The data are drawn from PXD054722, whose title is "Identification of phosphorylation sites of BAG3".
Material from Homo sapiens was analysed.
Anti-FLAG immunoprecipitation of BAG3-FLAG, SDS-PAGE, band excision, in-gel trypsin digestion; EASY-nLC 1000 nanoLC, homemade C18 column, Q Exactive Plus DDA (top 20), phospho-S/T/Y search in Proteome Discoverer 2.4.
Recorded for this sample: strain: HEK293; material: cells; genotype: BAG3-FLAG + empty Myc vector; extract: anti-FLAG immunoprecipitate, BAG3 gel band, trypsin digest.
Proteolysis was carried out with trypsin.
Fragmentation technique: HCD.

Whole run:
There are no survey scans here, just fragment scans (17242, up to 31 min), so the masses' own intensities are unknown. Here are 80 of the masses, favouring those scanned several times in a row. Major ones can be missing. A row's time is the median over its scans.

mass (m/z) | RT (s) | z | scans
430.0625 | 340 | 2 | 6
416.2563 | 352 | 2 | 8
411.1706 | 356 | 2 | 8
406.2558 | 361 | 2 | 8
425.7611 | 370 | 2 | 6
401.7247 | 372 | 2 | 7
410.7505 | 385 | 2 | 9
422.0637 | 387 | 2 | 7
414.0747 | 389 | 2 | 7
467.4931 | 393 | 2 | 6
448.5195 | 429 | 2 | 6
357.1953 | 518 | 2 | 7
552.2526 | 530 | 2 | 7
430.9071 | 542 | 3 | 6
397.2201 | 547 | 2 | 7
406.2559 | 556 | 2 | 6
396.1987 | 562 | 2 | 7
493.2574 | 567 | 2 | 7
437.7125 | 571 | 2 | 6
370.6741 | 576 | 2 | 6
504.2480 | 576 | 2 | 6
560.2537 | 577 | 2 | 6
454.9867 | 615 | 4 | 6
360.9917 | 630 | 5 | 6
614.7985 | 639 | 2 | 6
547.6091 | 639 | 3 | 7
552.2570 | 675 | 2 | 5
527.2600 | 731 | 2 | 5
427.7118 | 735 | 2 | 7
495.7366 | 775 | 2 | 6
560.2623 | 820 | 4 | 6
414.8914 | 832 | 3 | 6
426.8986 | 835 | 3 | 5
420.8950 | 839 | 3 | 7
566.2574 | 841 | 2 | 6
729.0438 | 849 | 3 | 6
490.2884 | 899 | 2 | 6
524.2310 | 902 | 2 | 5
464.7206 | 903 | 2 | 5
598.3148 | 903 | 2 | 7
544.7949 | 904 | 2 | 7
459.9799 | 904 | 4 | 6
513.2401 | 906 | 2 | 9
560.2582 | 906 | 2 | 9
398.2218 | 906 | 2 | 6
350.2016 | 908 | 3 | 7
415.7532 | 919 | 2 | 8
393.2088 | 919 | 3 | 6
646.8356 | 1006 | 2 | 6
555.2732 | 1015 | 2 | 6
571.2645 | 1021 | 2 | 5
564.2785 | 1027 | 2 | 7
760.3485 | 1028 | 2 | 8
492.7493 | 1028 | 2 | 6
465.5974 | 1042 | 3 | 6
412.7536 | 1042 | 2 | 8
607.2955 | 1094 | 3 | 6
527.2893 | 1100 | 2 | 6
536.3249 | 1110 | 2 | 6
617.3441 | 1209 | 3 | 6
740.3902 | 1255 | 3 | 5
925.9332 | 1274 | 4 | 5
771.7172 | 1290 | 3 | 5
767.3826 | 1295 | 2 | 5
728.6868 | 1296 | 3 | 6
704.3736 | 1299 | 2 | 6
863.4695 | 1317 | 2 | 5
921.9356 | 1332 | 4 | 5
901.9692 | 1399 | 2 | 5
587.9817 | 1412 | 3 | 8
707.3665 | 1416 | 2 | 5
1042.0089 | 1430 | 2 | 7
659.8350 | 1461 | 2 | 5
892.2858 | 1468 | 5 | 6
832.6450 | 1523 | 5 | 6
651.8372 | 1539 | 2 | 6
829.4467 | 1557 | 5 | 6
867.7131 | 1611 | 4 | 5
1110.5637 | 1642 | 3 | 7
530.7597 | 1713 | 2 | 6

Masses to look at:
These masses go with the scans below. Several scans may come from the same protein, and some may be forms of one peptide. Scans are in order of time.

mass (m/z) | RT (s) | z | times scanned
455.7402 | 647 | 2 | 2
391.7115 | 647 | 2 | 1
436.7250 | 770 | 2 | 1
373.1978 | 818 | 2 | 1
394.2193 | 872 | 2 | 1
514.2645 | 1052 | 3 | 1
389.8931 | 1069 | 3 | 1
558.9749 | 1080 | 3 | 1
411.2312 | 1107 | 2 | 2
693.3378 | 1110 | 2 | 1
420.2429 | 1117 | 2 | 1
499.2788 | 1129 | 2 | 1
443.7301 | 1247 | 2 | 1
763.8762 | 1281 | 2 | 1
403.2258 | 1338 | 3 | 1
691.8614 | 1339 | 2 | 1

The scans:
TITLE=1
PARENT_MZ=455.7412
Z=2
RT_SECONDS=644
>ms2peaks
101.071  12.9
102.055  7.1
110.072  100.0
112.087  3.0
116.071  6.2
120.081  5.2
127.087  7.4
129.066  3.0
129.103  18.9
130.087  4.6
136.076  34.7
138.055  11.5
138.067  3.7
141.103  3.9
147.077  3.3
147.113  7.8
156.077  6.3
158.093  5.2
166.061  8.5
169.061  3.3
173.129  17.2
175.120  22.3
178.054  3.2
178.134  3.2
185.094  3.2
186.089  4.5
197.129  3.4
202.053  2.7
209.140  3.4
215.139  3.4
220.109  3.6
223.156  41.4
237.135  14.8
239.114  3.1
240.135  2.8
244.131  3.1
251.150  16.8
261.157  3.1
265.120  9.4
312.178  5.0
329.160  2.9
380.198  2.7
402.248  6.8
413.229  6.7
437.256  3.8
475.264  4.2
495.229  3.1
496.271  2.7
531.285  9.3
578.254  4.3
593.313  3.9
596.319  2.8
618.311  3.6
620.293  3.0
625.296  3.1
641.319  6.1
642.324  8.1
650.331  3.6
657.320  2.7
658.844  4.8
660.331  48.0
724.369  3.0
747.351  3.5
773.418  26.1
Ranking:
* HIEEGLGR | 0.95
Protein: Mitofusin-2 (MFN2, O95140)
Annotation: 102.055 = E immonium, 110.072 = H immonium, 112.087 = R-NH3 immonium, 158.093 = y1-NH3, 175.120 = y1, 223.156 = a2, 251.150 = b2, 380.198 = b3, 402.248 = y4, 531.285 = y5, 642.324 = y6-H2O, 660.331 = y6, 773.418 = y7

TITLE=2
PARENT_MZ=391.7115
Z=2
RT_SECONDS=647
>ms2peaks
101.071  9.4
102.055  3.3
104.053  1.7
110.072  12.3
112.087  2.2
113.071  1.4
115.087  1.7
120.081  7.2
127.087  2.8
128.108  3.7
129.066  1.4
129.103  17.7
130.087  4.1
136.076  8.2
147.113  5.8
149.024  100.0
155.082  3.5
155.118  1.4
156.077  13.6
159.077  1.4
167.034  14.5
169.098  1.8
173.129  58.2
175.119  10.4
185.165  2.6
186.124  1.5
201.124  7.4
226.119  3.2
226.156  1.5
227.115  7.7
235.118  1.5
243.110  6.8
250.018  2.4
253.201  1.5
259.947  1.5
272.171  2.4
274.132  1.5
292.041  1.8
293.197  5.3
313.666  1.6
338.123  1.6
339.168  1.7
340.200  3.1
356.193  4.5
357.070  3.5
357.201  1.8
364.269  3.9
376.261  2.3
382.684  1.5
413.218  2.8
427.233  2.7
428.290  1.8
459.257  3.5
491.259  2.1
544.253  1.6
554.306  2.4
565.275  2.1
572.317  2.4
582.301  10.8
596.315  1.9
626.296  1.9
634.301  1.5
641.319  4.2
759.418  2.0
Ranking:
* TVNQLAH | 0.35
Protein: Mitofusin-2 (MFN2, O95140) (or a close relative), if the peptide is right
Annotation: 101.071 = Q immonium, 110.072 = H immonium, 156.077 = y1, 173.129 = a2, 201.124 = b2, 226.119 = y4-NH3(2+), 227.115 = y2, 340.200 = y3, 356.193 = NQL internal, 427.233 = NQLA internal, 565.275 = y5-NH3, 582.301 = y5

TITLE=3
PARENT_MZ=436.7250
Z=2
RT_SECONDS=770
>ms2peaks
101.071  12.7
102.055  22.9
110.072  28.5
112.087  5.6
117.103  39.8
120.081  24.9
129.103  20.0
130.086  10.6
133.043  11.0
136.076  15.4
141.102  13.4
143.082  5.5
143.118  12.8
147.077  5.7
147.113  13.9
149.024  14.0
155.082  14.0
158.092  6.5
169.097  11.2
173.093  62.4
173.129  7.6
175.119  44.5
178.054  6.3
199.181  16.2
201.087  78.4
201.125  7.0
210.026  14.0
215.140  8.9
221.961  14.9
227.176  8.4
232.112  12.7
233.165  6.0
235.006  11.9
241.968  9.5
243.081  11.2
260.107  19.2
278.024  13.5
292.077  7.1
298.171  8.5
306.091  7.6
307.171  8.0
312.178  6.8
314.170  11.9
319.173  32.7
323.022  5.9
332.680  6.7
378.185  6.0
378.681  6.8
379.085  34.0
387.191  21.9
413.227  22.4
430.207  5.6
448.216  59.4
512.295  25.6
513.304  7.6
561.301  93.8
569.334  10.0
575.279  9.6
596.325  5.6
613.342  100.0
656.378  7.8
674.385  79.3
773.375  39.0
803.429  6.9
Ranking:
* VC[Carbamidomethyl]TVTHR | 0.99
Annotation: 110.072 = H immonium, 112.087 = R-NH3 immonium, 133.043 = C(cam) immonium, 158.092 = y1-NH3, 175.119 = y1, 232.112 = a2, 260.107 = b2, 298.171 = y5-H2O(2+), 312.178 = y2, 378.185 = y6-H2O(2+), 378.681 = y6-NH3(2+), 387.191 = y6(2+), 413.227 = y3, 512.295 = y4, 613.342 = y5, 773.375 = y6

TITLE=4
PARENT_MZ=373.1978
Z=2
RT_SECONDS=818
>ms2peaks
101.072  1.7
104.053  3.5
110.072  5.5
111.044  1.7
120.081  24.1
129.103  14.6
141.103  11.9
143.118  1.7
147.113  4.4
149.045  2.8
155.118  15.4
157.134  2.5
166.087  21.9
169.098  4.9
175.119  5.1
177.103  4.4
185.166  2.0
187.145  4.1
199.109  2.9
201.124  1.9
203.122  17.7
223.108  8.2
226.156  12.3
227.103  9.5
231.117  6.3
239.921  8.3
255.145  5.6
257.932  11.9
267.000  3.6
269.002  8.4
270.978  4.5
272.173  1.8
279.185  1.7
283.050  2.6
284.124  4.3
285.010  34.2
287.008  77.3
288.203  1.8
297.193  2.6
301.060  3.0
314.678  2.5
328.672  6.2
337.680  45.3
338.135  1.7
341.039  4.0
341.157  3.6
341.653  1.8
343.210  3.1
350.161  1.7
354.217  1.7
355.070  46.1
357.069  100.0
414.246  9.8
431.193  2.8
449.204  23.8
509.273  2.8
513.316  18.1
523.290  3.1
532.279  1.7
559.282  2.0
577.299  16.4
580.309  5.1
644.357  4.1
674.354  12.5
Ranking:
* APKPEGF | 0.95
Protein: RNA-binding protein EWS (EWSR1, Q01844)
Annotation: 120.081 = F immonium, 141.103 = a2, 166.087 = y1, 169.098 = b2, 223.108 = y2, 279.185 = b3-H2O, 284.124 = PEG internal, 297.193 = b3, 328.672 = y6-H2O(2+), 337.680 = y6(2+), 431.193 = y4-H2O, 449.204 = y4, 509.273 = PKPEG internal, 523.290 = b5, 577.299 = y5, 580.309 = b6, 674.354 = y6

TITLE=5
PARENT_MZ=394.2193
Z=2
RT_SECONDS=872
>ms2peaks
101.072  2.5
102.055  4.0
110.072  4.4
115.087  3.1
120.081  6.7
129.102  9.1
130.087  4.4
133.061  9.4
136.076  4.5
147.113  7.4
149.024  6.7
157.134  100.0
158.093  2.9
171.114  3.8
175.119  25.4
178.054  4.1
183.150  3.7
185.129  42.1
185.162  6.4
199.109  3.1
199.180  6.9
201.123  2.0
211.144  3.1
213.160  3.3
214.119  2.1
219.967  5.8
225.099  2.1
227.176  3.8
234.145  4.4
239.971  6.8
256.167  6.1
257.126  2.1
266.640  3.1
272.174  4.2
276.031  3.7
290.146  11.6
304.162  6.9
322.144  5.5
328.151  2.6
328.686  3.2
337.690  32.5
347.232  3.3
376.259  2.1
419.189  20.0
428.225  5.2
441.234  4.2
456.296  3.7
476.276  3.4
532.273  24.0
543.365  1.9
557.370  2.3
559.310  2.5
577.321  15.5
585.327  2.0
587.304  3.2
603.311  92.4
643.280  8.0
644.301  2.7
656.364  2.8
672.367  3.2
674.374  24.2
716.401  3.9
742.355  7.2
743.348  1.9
Ranking:
* ALAIEDR | 0.98
Protein: Kelch-like protein 11 (KLHL11, Q9NVR0)
Annotation: 102.055 = E immonium, 157.134 = a2, 158.093 = y1-NH3, 175.119 = y1, 185.129 = b2, 256.167 = b3, 266.640 = y4(2+), 290.146 = y2, 419.189 = y3, 532.273 = y4, 603.311 = y5, 716.401 = y6

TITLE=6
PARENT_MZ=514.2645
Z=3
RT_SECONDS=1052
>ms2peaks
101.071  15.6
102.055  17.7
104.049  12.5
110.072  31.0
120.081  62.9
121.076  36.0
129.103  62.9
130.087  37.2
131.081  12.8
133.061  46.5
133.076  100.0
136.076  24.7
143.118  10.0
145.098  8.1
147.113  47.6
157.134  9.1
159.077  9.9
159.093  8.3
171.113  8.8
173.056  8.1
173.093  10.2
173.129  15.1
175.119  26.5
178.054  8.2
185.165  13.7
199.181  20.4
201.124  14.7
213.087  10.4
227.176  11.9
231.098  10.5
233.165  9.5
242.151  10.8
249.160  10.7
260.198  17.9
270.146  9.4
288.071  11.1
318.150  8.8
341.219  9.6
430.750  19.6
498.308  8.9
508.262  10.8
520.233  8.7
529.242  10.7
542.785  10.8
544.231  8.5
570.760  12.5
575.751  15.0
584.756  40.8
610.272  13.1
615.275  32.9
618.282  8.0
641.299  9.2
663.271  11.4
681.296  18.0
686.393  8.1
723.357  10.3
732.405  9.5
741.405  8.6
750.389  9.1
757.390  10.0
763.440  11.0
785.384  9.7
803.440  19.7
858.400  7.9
Ranking:
* EEERHPDFQLLK | 0.99
Protein: Putative RNA polymerase II subunit B1 CTD phosphatase RPAP2 (RPAP2, Q8IXW5)
Annotation: 101.071 = Q immonium, 102.055 = a1, 110.072 = H immonium, 120.081 = F immonium, 129.103 = y1-H2O, 130.087 = y1-NH3, 147.113 = y1, 231.098 = a2, 260.198 = y2, 430.750 = y7(2+), 508.262 = precursor-H2O(3+), 575.751 = b9-H2O(2+), 584.756 = b9(2+), 641.299 = b10(2+), 681.296 = b5, 763.440 = y6

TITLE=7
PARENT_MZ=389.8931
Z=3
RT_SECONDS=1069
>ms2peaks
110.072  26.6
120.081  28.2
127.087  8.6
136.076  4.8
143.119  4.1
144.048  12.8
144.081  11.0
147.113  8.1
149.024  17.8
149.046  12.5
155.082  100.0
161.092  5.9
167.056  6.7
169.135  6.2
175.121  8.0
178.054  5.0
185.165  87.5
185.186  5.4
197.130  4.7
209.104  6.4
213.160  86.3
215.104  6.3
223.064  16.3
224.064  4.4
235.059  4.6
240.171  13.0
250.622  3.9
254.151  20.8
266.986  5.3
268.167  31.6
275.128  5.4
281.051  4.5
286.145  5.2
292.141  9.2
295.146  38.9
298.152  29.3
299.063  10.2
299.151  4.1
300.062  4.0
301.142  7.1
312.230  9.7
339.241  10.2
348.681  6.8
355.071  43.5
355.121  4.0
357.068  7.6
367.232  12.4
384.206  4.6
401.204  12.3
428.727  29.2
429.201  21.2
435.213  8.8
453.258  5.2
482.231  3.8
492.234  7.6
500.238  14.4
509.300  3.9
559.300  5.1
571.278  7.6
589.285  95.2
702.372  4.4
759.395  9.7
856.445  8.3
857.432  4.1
Ranking:
* VLVPGIPGHHAA | 0.99
Protein: WD repeat-containing protein 43 (WDR43, Q15061)
Annotation: 110.072 = H immonium, 127.087 = PG-CO internal, 155.082 = PG internal, 161.092 = y2, 169.135 = VP-CO internal, 185.165 = a2, 197.130 = VP internal, 209.104 = HA internal, 213.160 = b2, 254.151 = VPG internal, 268.167 = PGI internal, 275.128 = HH internal, 292.141 = PGH internal, 295.146 = y6(2+), 298.152 = y3, 312.230 = b3, 428.727 = y9(2+), 429.201 = PGHH internal, 435.213 = y4, 492.234 = y5, 500.238 = PGHHA internal, 559.300 = PGIPGH internal, 589.285 = y6, 702.372 = y7, 759.395 = y8, 856.445 = y9

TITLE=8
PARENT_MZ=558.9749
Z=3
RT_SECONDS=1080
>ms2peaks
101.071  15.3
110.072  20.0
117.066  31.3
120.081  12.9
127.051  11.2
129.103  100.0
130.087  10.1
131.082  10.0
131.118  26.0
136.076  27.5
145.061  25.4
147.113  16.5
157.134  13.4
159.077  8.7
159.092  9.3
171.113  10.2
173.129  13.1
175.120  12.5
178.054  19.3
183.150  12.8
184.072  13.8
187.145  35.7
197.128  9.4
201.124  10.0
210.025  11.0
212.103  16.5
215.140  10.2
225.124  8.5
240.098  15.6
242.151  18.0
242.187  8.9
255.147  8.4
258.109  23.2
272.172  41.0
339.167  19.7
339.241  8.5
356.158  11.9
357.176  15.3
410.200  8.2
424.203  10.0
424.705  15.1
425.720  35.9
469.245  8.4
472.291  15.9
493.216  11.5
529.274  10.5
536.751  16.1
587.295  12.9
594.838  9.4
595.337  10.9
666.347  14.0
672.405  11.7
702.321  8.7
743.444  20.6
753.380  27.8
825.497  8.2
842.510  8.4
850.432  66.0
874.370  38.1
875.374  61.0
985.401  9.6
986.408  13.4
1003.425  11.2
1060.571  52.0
Ranking:
* GSGTAIKPLPSYENLK | 0.90
Protein: Putative RNA polymerase II subunit B1 CTD phosphatase RPAP2 (RPAP2, Q8IXW5)
Annotation: 117.066 = a2, 127.051 = b2-H2O, 129.103 = y1-H2O, 130.087 = y1-NH3, 136.076 = Y immonium, 145.061 = b2, 147.113 = y1, 184.072 = b3-H2O, 242.187 = y2-H2O, 339.167 = ENL-H2O internal, 339.241 = IKP internal, 356.158 = b5-H2O, 357.176 = ENL internal, 425.720 = y7(2+), 469.245 = b6-H2O, 594.838 = y10(2+), 595.337 = y10(2+)+i, 666.347 = y5, 753.380 = y6, 850.432 = y7, 1060.571 = y9

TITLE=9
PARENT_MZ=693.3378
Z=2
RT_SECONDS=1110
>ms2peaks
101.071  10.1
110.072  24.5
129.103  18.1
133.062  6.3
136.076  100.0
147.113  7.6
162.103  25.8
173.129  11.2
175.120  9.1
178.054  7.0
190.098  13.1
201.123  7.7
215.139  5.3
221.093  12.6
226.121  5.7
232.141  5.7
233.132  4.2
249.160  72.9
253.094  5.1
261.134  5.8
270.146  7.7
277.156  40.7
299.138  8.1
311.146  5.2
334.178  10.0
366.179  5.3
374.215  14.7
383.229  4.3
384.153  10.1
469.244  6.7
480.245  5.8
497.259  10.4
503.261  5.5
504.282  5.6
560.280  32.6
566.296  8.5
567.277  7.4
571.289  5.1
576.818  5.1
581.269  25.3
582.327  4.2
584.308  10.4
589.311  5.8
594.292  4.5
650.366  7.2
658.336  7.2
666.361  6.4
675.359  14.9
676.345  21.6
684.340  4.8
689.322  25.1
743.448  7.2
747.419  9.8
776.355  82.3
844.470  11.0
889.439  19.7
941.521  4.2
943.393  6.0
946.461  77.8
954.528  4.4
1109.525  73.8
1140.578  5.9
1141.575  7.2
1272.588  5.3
Ranking:
* LYYGLSEGEAAGR | 0.99
Protein: Vacuolar protein sorting-associated protein 51 homolog (VPS51, Q9UID3)
Annotation: 136.076 = Y immonium, 173.129 = LS-CO internal, 175.120 = y1, 201.123 = LS internal, 221.093 = YG internal, 232.141 = y2, 249.160 = a2, 277.156 = b2, 334.178 = YGL internal, 374.215 = y4, 384.153 = YYG internal, 503.261 = y5, 560.280 = y6, 684.340 = precursor-H2O(2+), 689.322 = y7, 776.355 = y8, 889.439 = y9, 946.461 = y10, 1109.525 = y11, 1272.588 = y12

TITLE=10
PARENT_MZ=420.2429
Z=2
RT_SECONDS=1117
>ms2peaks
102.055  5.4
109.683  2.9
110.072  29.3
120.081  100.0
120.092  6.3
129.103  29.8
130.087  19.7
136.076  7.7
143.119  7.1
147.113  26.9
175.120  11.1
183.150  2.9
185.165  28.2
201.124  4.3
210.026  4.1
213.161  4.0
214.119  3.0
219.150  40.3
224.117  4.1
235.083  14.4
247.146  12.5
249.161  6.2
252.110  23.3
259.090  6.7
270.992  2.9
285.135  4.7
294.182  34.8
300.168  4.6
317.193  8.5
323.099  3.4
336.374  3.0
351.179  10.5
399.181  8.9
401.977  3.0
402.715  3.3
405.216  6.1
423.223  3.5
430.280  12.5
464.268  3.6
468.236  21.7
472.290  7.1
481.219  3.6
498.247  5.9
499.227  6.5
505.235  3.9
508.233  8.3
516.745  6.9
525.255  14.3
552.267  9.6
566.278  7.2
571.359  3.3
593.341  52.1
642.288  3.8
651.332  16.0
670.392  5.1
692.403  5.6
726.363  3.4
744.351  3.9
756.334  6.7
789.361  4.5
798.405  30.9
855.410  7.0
Ranking:
* FVYIAAR | 0.95
Protein: Kelch-like protein 11 (KLHL11, Q9NVR0)
Annotation: 120.081 = F immonium, 136.076 = Y immonium, 175.120 = y1, 219.150 = a2, 247.146 = b2, 300.168 = y3-NH3, 317.193 = y3, 430.280 = y4, 593.341 = y5, 692.403 = y6

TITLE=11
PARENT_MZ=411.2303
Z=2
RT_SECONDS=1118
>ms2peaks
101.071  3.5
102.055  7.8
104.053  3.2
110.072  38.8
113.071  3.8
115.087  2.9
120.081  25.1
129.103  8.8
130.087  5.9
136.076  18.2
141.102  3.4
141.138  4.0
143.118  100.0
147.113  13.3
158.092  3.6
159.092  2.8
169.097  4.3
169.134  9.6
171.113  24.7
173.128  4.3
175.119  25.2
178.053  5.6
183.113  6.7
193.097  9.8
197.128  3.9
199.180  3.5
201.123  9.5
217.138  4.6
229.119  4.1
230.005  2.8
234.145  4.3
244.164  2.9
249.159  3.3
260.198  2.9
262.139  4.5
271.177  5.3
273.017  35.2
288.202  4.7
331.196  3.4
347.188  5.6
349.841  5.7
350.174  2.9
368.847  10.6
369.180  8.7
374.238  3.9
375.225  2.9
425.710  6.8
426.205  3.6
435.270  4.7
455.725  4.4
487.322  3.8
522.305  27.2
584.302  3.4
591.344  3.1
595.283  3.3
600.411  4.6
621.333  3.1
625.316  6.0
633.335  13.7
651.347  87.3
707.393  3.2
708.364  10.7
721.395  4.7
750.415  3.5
Ranking:
* AVESFLR | 0.99
Protein: Short transient receptor potential channel 4-associated protein (TRPC4AP, Q8TEL6) (or a close relative)
Annotation: 102.055 = E immonium, 120.081 = F immonium, 143.118 = a2, 158.092 = y1-NH3, 171.113 = b2, 175.119 = y1, 201.123 = VE-CO internal, 229.119 = VE internal, 271.177 = y2-NH3, 288.202 = y2, 369.180 = b4-H2O, 435.270 = y3, 522.305 = y4, 633.335 = y5-H2O, 651.347 = y5, 750.415 = y6

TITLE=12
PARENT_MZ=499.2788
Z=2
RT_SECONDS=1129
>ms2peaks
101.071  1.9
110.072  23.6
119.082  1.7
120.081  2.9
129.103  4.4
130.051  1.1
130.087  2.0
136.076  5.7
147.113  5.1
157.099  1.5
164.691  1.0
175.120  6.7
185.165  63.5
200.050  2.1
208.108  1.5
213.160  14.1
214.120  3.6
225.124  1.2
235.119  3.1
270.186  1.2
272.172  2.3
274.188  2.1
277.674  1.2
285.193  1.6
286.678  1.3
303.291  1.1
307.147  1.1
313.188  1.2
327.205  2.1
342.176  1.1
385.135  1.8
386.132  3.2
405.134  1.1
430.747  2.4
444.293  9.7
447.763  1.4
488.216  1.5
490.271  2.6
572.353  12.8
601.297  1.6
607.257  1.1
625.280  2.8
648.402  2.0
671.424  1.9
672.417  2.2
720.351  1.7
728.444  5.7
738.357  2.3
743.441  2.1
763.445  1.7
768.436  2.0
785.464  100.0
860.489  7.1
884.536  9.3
Ranking:
* HPDFQLLK | 0.98
Protein: Putative RNA polymerase II subunit B1 CTD phosphatase RPAP2 (RPAP2, Q8IXW5)
Annotation: 101.071 = Q immonium, 110.072 = H immonium, 120.081 = F immonium, 129.103 = y1-H2O, 130.087 = y1-NH3, 147.113 = y1, 235.119 = b2, 430.747 = y7(2+), 490.271 = precursor-H2O(2+), 607.257 = b5-H2O, 625.280 = b5, 648.402 = y5, 720.351 = b6-H2O, 738.357 = b6, 860.489 = y7

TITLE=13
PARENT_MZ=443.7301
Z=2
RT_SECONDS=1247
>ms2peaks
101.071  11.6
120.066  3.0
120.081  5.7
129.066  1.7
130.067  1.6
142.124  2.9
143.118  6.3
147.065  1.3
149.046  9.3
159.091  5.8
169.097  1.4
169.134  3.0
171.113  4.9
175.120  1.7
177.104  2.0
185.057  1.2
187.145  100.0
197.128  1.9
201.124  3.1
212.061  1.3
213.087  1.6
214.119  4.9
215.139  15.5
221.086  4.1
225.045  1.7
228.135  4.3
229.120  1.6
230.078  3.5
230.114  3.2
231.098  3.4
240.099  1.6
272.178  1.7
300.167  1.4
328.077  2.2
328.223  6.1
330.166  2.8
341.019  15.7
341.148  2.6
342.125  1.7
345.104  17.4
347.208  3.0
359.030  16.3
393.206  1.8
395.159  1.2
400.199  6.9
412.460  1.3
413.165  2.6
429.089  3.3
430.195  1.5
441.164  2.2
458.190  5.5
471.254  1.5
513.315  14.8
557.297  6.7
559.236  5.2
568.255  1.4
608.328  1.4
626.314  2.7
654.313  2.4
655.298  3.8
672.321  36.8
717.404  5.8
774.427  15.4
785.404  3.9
Ranking: no peptide assigned

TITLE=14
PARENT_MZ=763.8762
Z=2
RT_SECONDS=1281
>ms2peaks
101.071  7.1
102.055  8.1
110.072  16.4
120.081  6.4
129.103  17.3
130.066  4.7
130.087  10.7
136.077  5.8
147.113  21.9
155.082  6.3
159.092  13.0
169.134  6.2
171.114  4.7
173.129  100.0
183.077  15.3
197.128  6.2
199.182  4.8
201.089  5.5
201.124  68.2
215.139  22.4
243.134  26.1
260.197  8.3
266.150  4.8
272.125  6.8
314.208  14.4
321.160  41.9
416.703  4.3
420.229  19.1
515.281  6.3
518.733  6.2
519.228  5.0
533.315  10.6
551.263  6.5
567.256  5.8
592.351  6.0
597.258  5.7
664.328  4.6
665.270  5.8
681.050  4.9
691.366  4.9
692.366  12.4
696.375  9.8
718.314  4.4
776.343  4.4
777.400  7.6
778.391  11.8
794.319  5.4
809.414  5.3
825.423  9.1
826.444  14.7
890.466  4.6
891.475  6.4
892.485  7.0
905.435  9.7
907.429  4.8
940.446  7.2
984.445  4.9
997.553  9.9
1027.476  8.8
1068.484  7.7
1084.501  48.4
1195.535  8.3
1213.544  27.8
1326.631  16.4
Ranking:
* SILEGSDEYLVC[Propionamide]K | 0.90
Annotation: 102.055 = E immonium, 129.103 = y1-H2O, 130.087 = y1-NH3, 136.077 = Y immonium, 147.113 = y1, 173.129 = a2, 201.124 = b2, 215.139 = LE-CO internal, 243.134 = LE internal, 314.208 = b3, 321.160 = y2, 420.229 = y3, 533.315 = y4, 696.375 = y5, 825.423 = y6, 940.446 = y7, 1027.476 = y8, 1084.501 = y9, 1195.535 = y10-H2O, 1213.544 = y10, 1326.631 = y11

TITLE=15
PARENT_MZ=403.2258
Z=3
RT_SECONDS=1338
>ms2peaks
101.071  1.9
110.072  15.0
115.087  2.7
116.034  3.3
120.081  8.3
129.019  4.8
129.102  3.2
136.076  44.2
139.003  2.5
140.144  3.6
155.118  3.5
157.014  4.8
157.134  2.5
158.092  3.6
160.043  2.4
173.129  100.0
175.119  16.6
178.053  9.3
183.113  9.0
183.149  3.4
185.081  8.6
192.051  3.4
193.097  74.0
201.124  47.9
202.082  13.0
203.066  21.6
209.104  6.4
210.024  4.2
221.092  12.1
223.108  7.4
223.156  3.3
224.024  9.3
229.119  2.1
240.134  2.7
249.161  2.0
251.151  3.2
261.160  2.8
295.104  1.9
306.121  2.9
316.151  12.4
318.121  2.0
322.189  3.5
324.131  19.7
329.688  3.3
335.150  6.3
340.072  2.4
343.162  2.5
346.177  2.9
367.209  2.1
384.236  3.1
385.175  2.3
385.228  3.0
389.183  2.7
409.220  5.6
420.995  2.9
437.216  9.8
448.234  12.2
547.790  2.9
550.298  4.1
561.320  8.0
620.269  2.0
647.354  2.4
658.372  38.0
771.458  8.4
Ranking:
* LDAHLPLLC[Carbamidomethyl]R | 0.99
Protein: BLOC-2 complex member HPS6 (HPS6, Q86YV9)
Annotation: 110.072 = H immonium, 158.092 = y1-NH3, 175.119 = y1, 201.124 = a2, 229.119 = b2, 318.121 = y2-NH3, 322.189 = AHL internal, 324.131 = DAH internal, 329.688 = y5(2+), 335.150 = y2, 409.220 = a4, 437.216 = b4, 448.234 = y3, 547.790 = y9(2+), 550.298 = b5, 561.320 = y4, 647.354 = b6, 658.372 = y5, 771.458 = y6

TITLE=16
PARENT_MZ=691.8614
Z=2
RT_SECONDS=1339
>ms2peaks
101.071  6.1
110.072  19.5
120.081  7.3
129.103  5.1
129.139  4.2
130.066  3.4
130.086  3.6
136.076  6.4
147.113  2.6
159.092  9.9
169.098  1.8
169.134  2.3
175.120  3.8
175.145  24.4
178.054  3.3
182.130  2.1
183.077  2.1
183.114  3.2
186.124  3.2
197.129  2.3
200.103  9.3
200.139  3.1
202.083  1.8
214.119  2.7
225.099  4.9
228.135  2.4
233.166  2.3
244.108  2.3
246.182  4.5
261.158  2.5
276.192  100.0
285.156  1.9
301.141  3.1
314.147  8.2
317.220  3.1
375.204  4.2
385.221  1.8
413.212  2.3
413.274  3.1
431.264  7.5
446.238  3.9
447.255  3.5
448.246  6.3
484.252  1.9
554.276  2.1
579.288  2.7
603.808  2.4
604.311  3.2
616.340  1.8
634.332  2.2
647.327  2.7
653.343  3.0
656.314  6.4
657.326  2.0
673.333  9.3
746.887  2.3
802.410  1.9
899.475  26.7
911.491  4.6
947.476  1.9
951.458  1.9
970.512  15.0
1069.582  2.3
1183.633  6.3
Ranking:
* AQNVAPWAGLEAR | 0.99
Protein: Dihydrolipoyllysine-residue acetyltransferase component of pyruvate dehydrogenase complex, mitochondrial (DLAT, P10515)
Annotation: 101.071 = Q immonium, 159.092 = W immonium, 175.120 = y1, 183.077 = b2-NH3, 200.103 = b2, 285.156 = NVA internal, 314.147 = b3, 375.204 = y3, 385.221 = a4, 413.212 = b4, 484.252 = b5, 616.340 = y6, 647.327 = y12-H2O(2+), 802.410 = y7, 899.475 = y8, 970.512 = y9, 1069.582 = y10, 1183.633 = y11

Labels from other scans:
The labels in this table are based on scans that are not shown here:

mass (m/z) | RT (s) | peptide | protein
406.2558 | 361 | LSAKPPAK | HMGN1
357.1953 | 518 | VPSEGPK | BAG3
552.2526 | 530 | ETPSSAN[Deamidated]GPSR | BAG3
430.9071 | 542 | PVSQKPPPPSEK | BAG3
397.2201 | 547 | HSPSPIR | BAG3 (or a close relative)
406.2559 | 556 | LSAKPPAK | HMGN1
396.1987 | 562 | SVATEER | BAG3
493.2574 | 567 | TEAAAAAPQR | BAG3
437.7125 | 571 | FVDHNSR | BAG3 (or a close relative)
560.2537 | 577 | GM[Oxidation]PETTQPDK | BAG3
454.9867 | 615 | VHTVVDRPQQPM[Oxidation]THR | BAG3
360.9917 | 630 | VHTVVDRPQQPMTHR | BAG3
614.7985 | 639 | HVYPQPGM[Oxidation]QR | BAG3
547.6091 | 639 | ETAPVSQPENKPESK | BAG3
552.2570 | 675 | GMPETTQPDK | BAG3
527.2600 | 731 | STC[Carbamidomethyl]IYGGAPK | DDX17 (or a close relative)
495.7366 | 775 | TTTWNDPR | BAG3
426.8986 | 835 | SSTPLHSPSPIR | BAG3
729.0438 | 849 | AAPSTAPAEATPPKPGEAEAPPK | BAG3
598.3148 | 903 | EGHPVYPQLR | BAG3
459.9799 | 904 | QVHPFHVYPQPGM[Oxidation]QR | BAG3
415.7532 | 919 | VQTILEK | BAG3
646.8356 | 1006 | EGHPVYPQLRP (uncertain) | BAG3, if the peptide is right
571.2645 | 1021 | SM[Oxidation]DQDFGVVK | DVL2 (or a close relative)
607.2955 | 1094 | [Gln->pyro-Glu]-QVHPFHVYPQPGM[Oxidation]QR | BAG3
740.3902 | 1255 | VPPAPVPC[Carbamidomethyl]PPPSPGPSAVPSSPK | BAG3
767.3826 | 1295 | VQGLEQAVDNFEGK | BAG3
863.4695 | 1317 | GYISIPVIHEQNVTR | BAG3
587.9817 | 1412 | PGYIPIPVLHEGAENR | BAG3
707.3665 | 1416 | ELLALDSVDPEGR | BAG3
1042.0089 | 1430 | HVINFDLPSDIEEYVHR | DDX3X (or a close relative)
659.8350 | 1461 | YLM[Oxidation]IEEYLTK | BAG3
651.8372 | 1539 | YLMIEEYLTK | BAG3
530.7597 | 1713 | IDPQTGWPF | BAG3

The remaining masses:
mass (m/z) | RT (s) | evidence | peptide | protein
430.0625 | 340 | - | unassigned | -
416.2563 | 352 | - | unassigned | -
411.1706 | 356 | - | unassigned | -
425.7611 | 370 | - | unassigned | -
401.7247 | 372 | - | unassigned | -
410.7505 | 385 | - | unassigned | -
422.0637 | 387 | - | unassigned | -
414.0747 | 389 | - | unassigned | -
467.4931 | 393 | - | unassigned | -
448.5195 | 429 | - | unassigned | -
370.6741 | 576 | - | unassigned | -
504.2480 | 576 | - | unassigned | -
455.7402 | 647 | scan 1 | HIEEGLGR | MFN2
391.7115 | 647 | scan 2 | TVNQLAH (only a guess) | MFN2 (or a close relative), if the peptide is right
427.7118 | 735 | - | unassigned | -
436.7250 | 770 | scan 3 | VC[Carbamidomethyl]TVTHR | -
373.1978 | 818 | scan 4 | APKPEGF | EWSR1
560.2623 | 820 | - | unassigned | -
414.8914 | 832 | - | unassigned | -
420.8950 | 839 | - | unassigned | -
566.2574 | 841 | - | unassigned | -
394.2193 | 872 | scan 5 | ALAIEDR | KLHL11
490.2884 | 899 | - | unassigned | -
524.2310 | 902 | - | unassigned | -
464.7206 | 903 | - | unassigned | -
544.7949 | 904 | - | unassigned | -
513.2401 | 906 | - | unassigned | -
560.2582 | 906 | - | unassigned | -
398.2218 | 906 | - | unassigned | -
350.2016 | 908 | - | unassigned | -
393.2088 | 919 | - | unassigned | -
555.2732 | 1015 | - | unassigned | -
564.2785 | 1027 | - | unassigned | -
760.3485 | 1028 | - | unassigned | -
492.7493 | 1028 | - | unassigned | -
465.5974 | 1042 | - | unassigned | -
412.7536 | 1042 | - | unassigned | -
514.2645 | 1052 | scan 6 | EEERHPDFQLLK | RPAP2
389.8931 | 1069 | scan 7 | VLVPGIPGHHAA | WDR43
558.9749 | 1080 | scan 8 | GSGTAIKPLPSYENLK | RPAP2
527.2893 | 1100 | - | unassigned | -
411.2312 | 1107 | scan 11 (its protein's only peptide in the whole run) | AVESFLR | TRPC4AP (or a close relative) (rests on one peptide)
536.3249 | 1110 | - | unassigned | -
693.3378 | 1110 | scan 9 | LYYGLSEGEAAGR | VPS51
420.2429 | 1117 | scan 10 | FVYIAAR | KLHL11
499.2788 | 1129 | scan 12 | HPDFQLLK | RPAP2
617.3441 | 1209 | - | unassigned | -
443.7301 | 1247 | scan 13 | unassigned | -
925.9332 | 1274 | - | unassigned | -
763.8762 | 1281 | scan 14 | SILEGSDEYLVC[Propionamide]K | -
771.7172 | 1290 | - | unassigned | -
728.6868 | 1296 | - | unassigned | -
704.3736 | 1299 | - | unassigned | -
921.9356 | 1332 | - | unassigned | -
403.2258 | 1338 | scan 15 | LDAHLPLLC[Carbamidomethyl]R | HPS6
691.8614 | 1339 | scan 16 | AQNVAPWAGLEAR | DLAT
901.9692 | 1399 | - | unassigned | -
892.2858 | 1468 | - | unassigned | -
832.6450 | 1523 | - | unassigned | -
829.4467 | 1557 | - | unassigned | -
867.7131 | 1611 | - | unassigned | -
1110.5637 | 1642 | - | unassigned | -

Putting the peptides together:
- Scans 5 and 10: 2 peptides of Kelch-like protein 11 (KLHL11, Q9NVR0). These scans cover residues 496-509 of its 708 residues.
- Scans 6, 8 and 12: 3 peptides of Putative RNA polymerase II subunit B1 CTD phosphatase RPAP2 (RPAP2, Q8IXW5). These scans cover residues 160-171 and 438-453 of its 612 residues.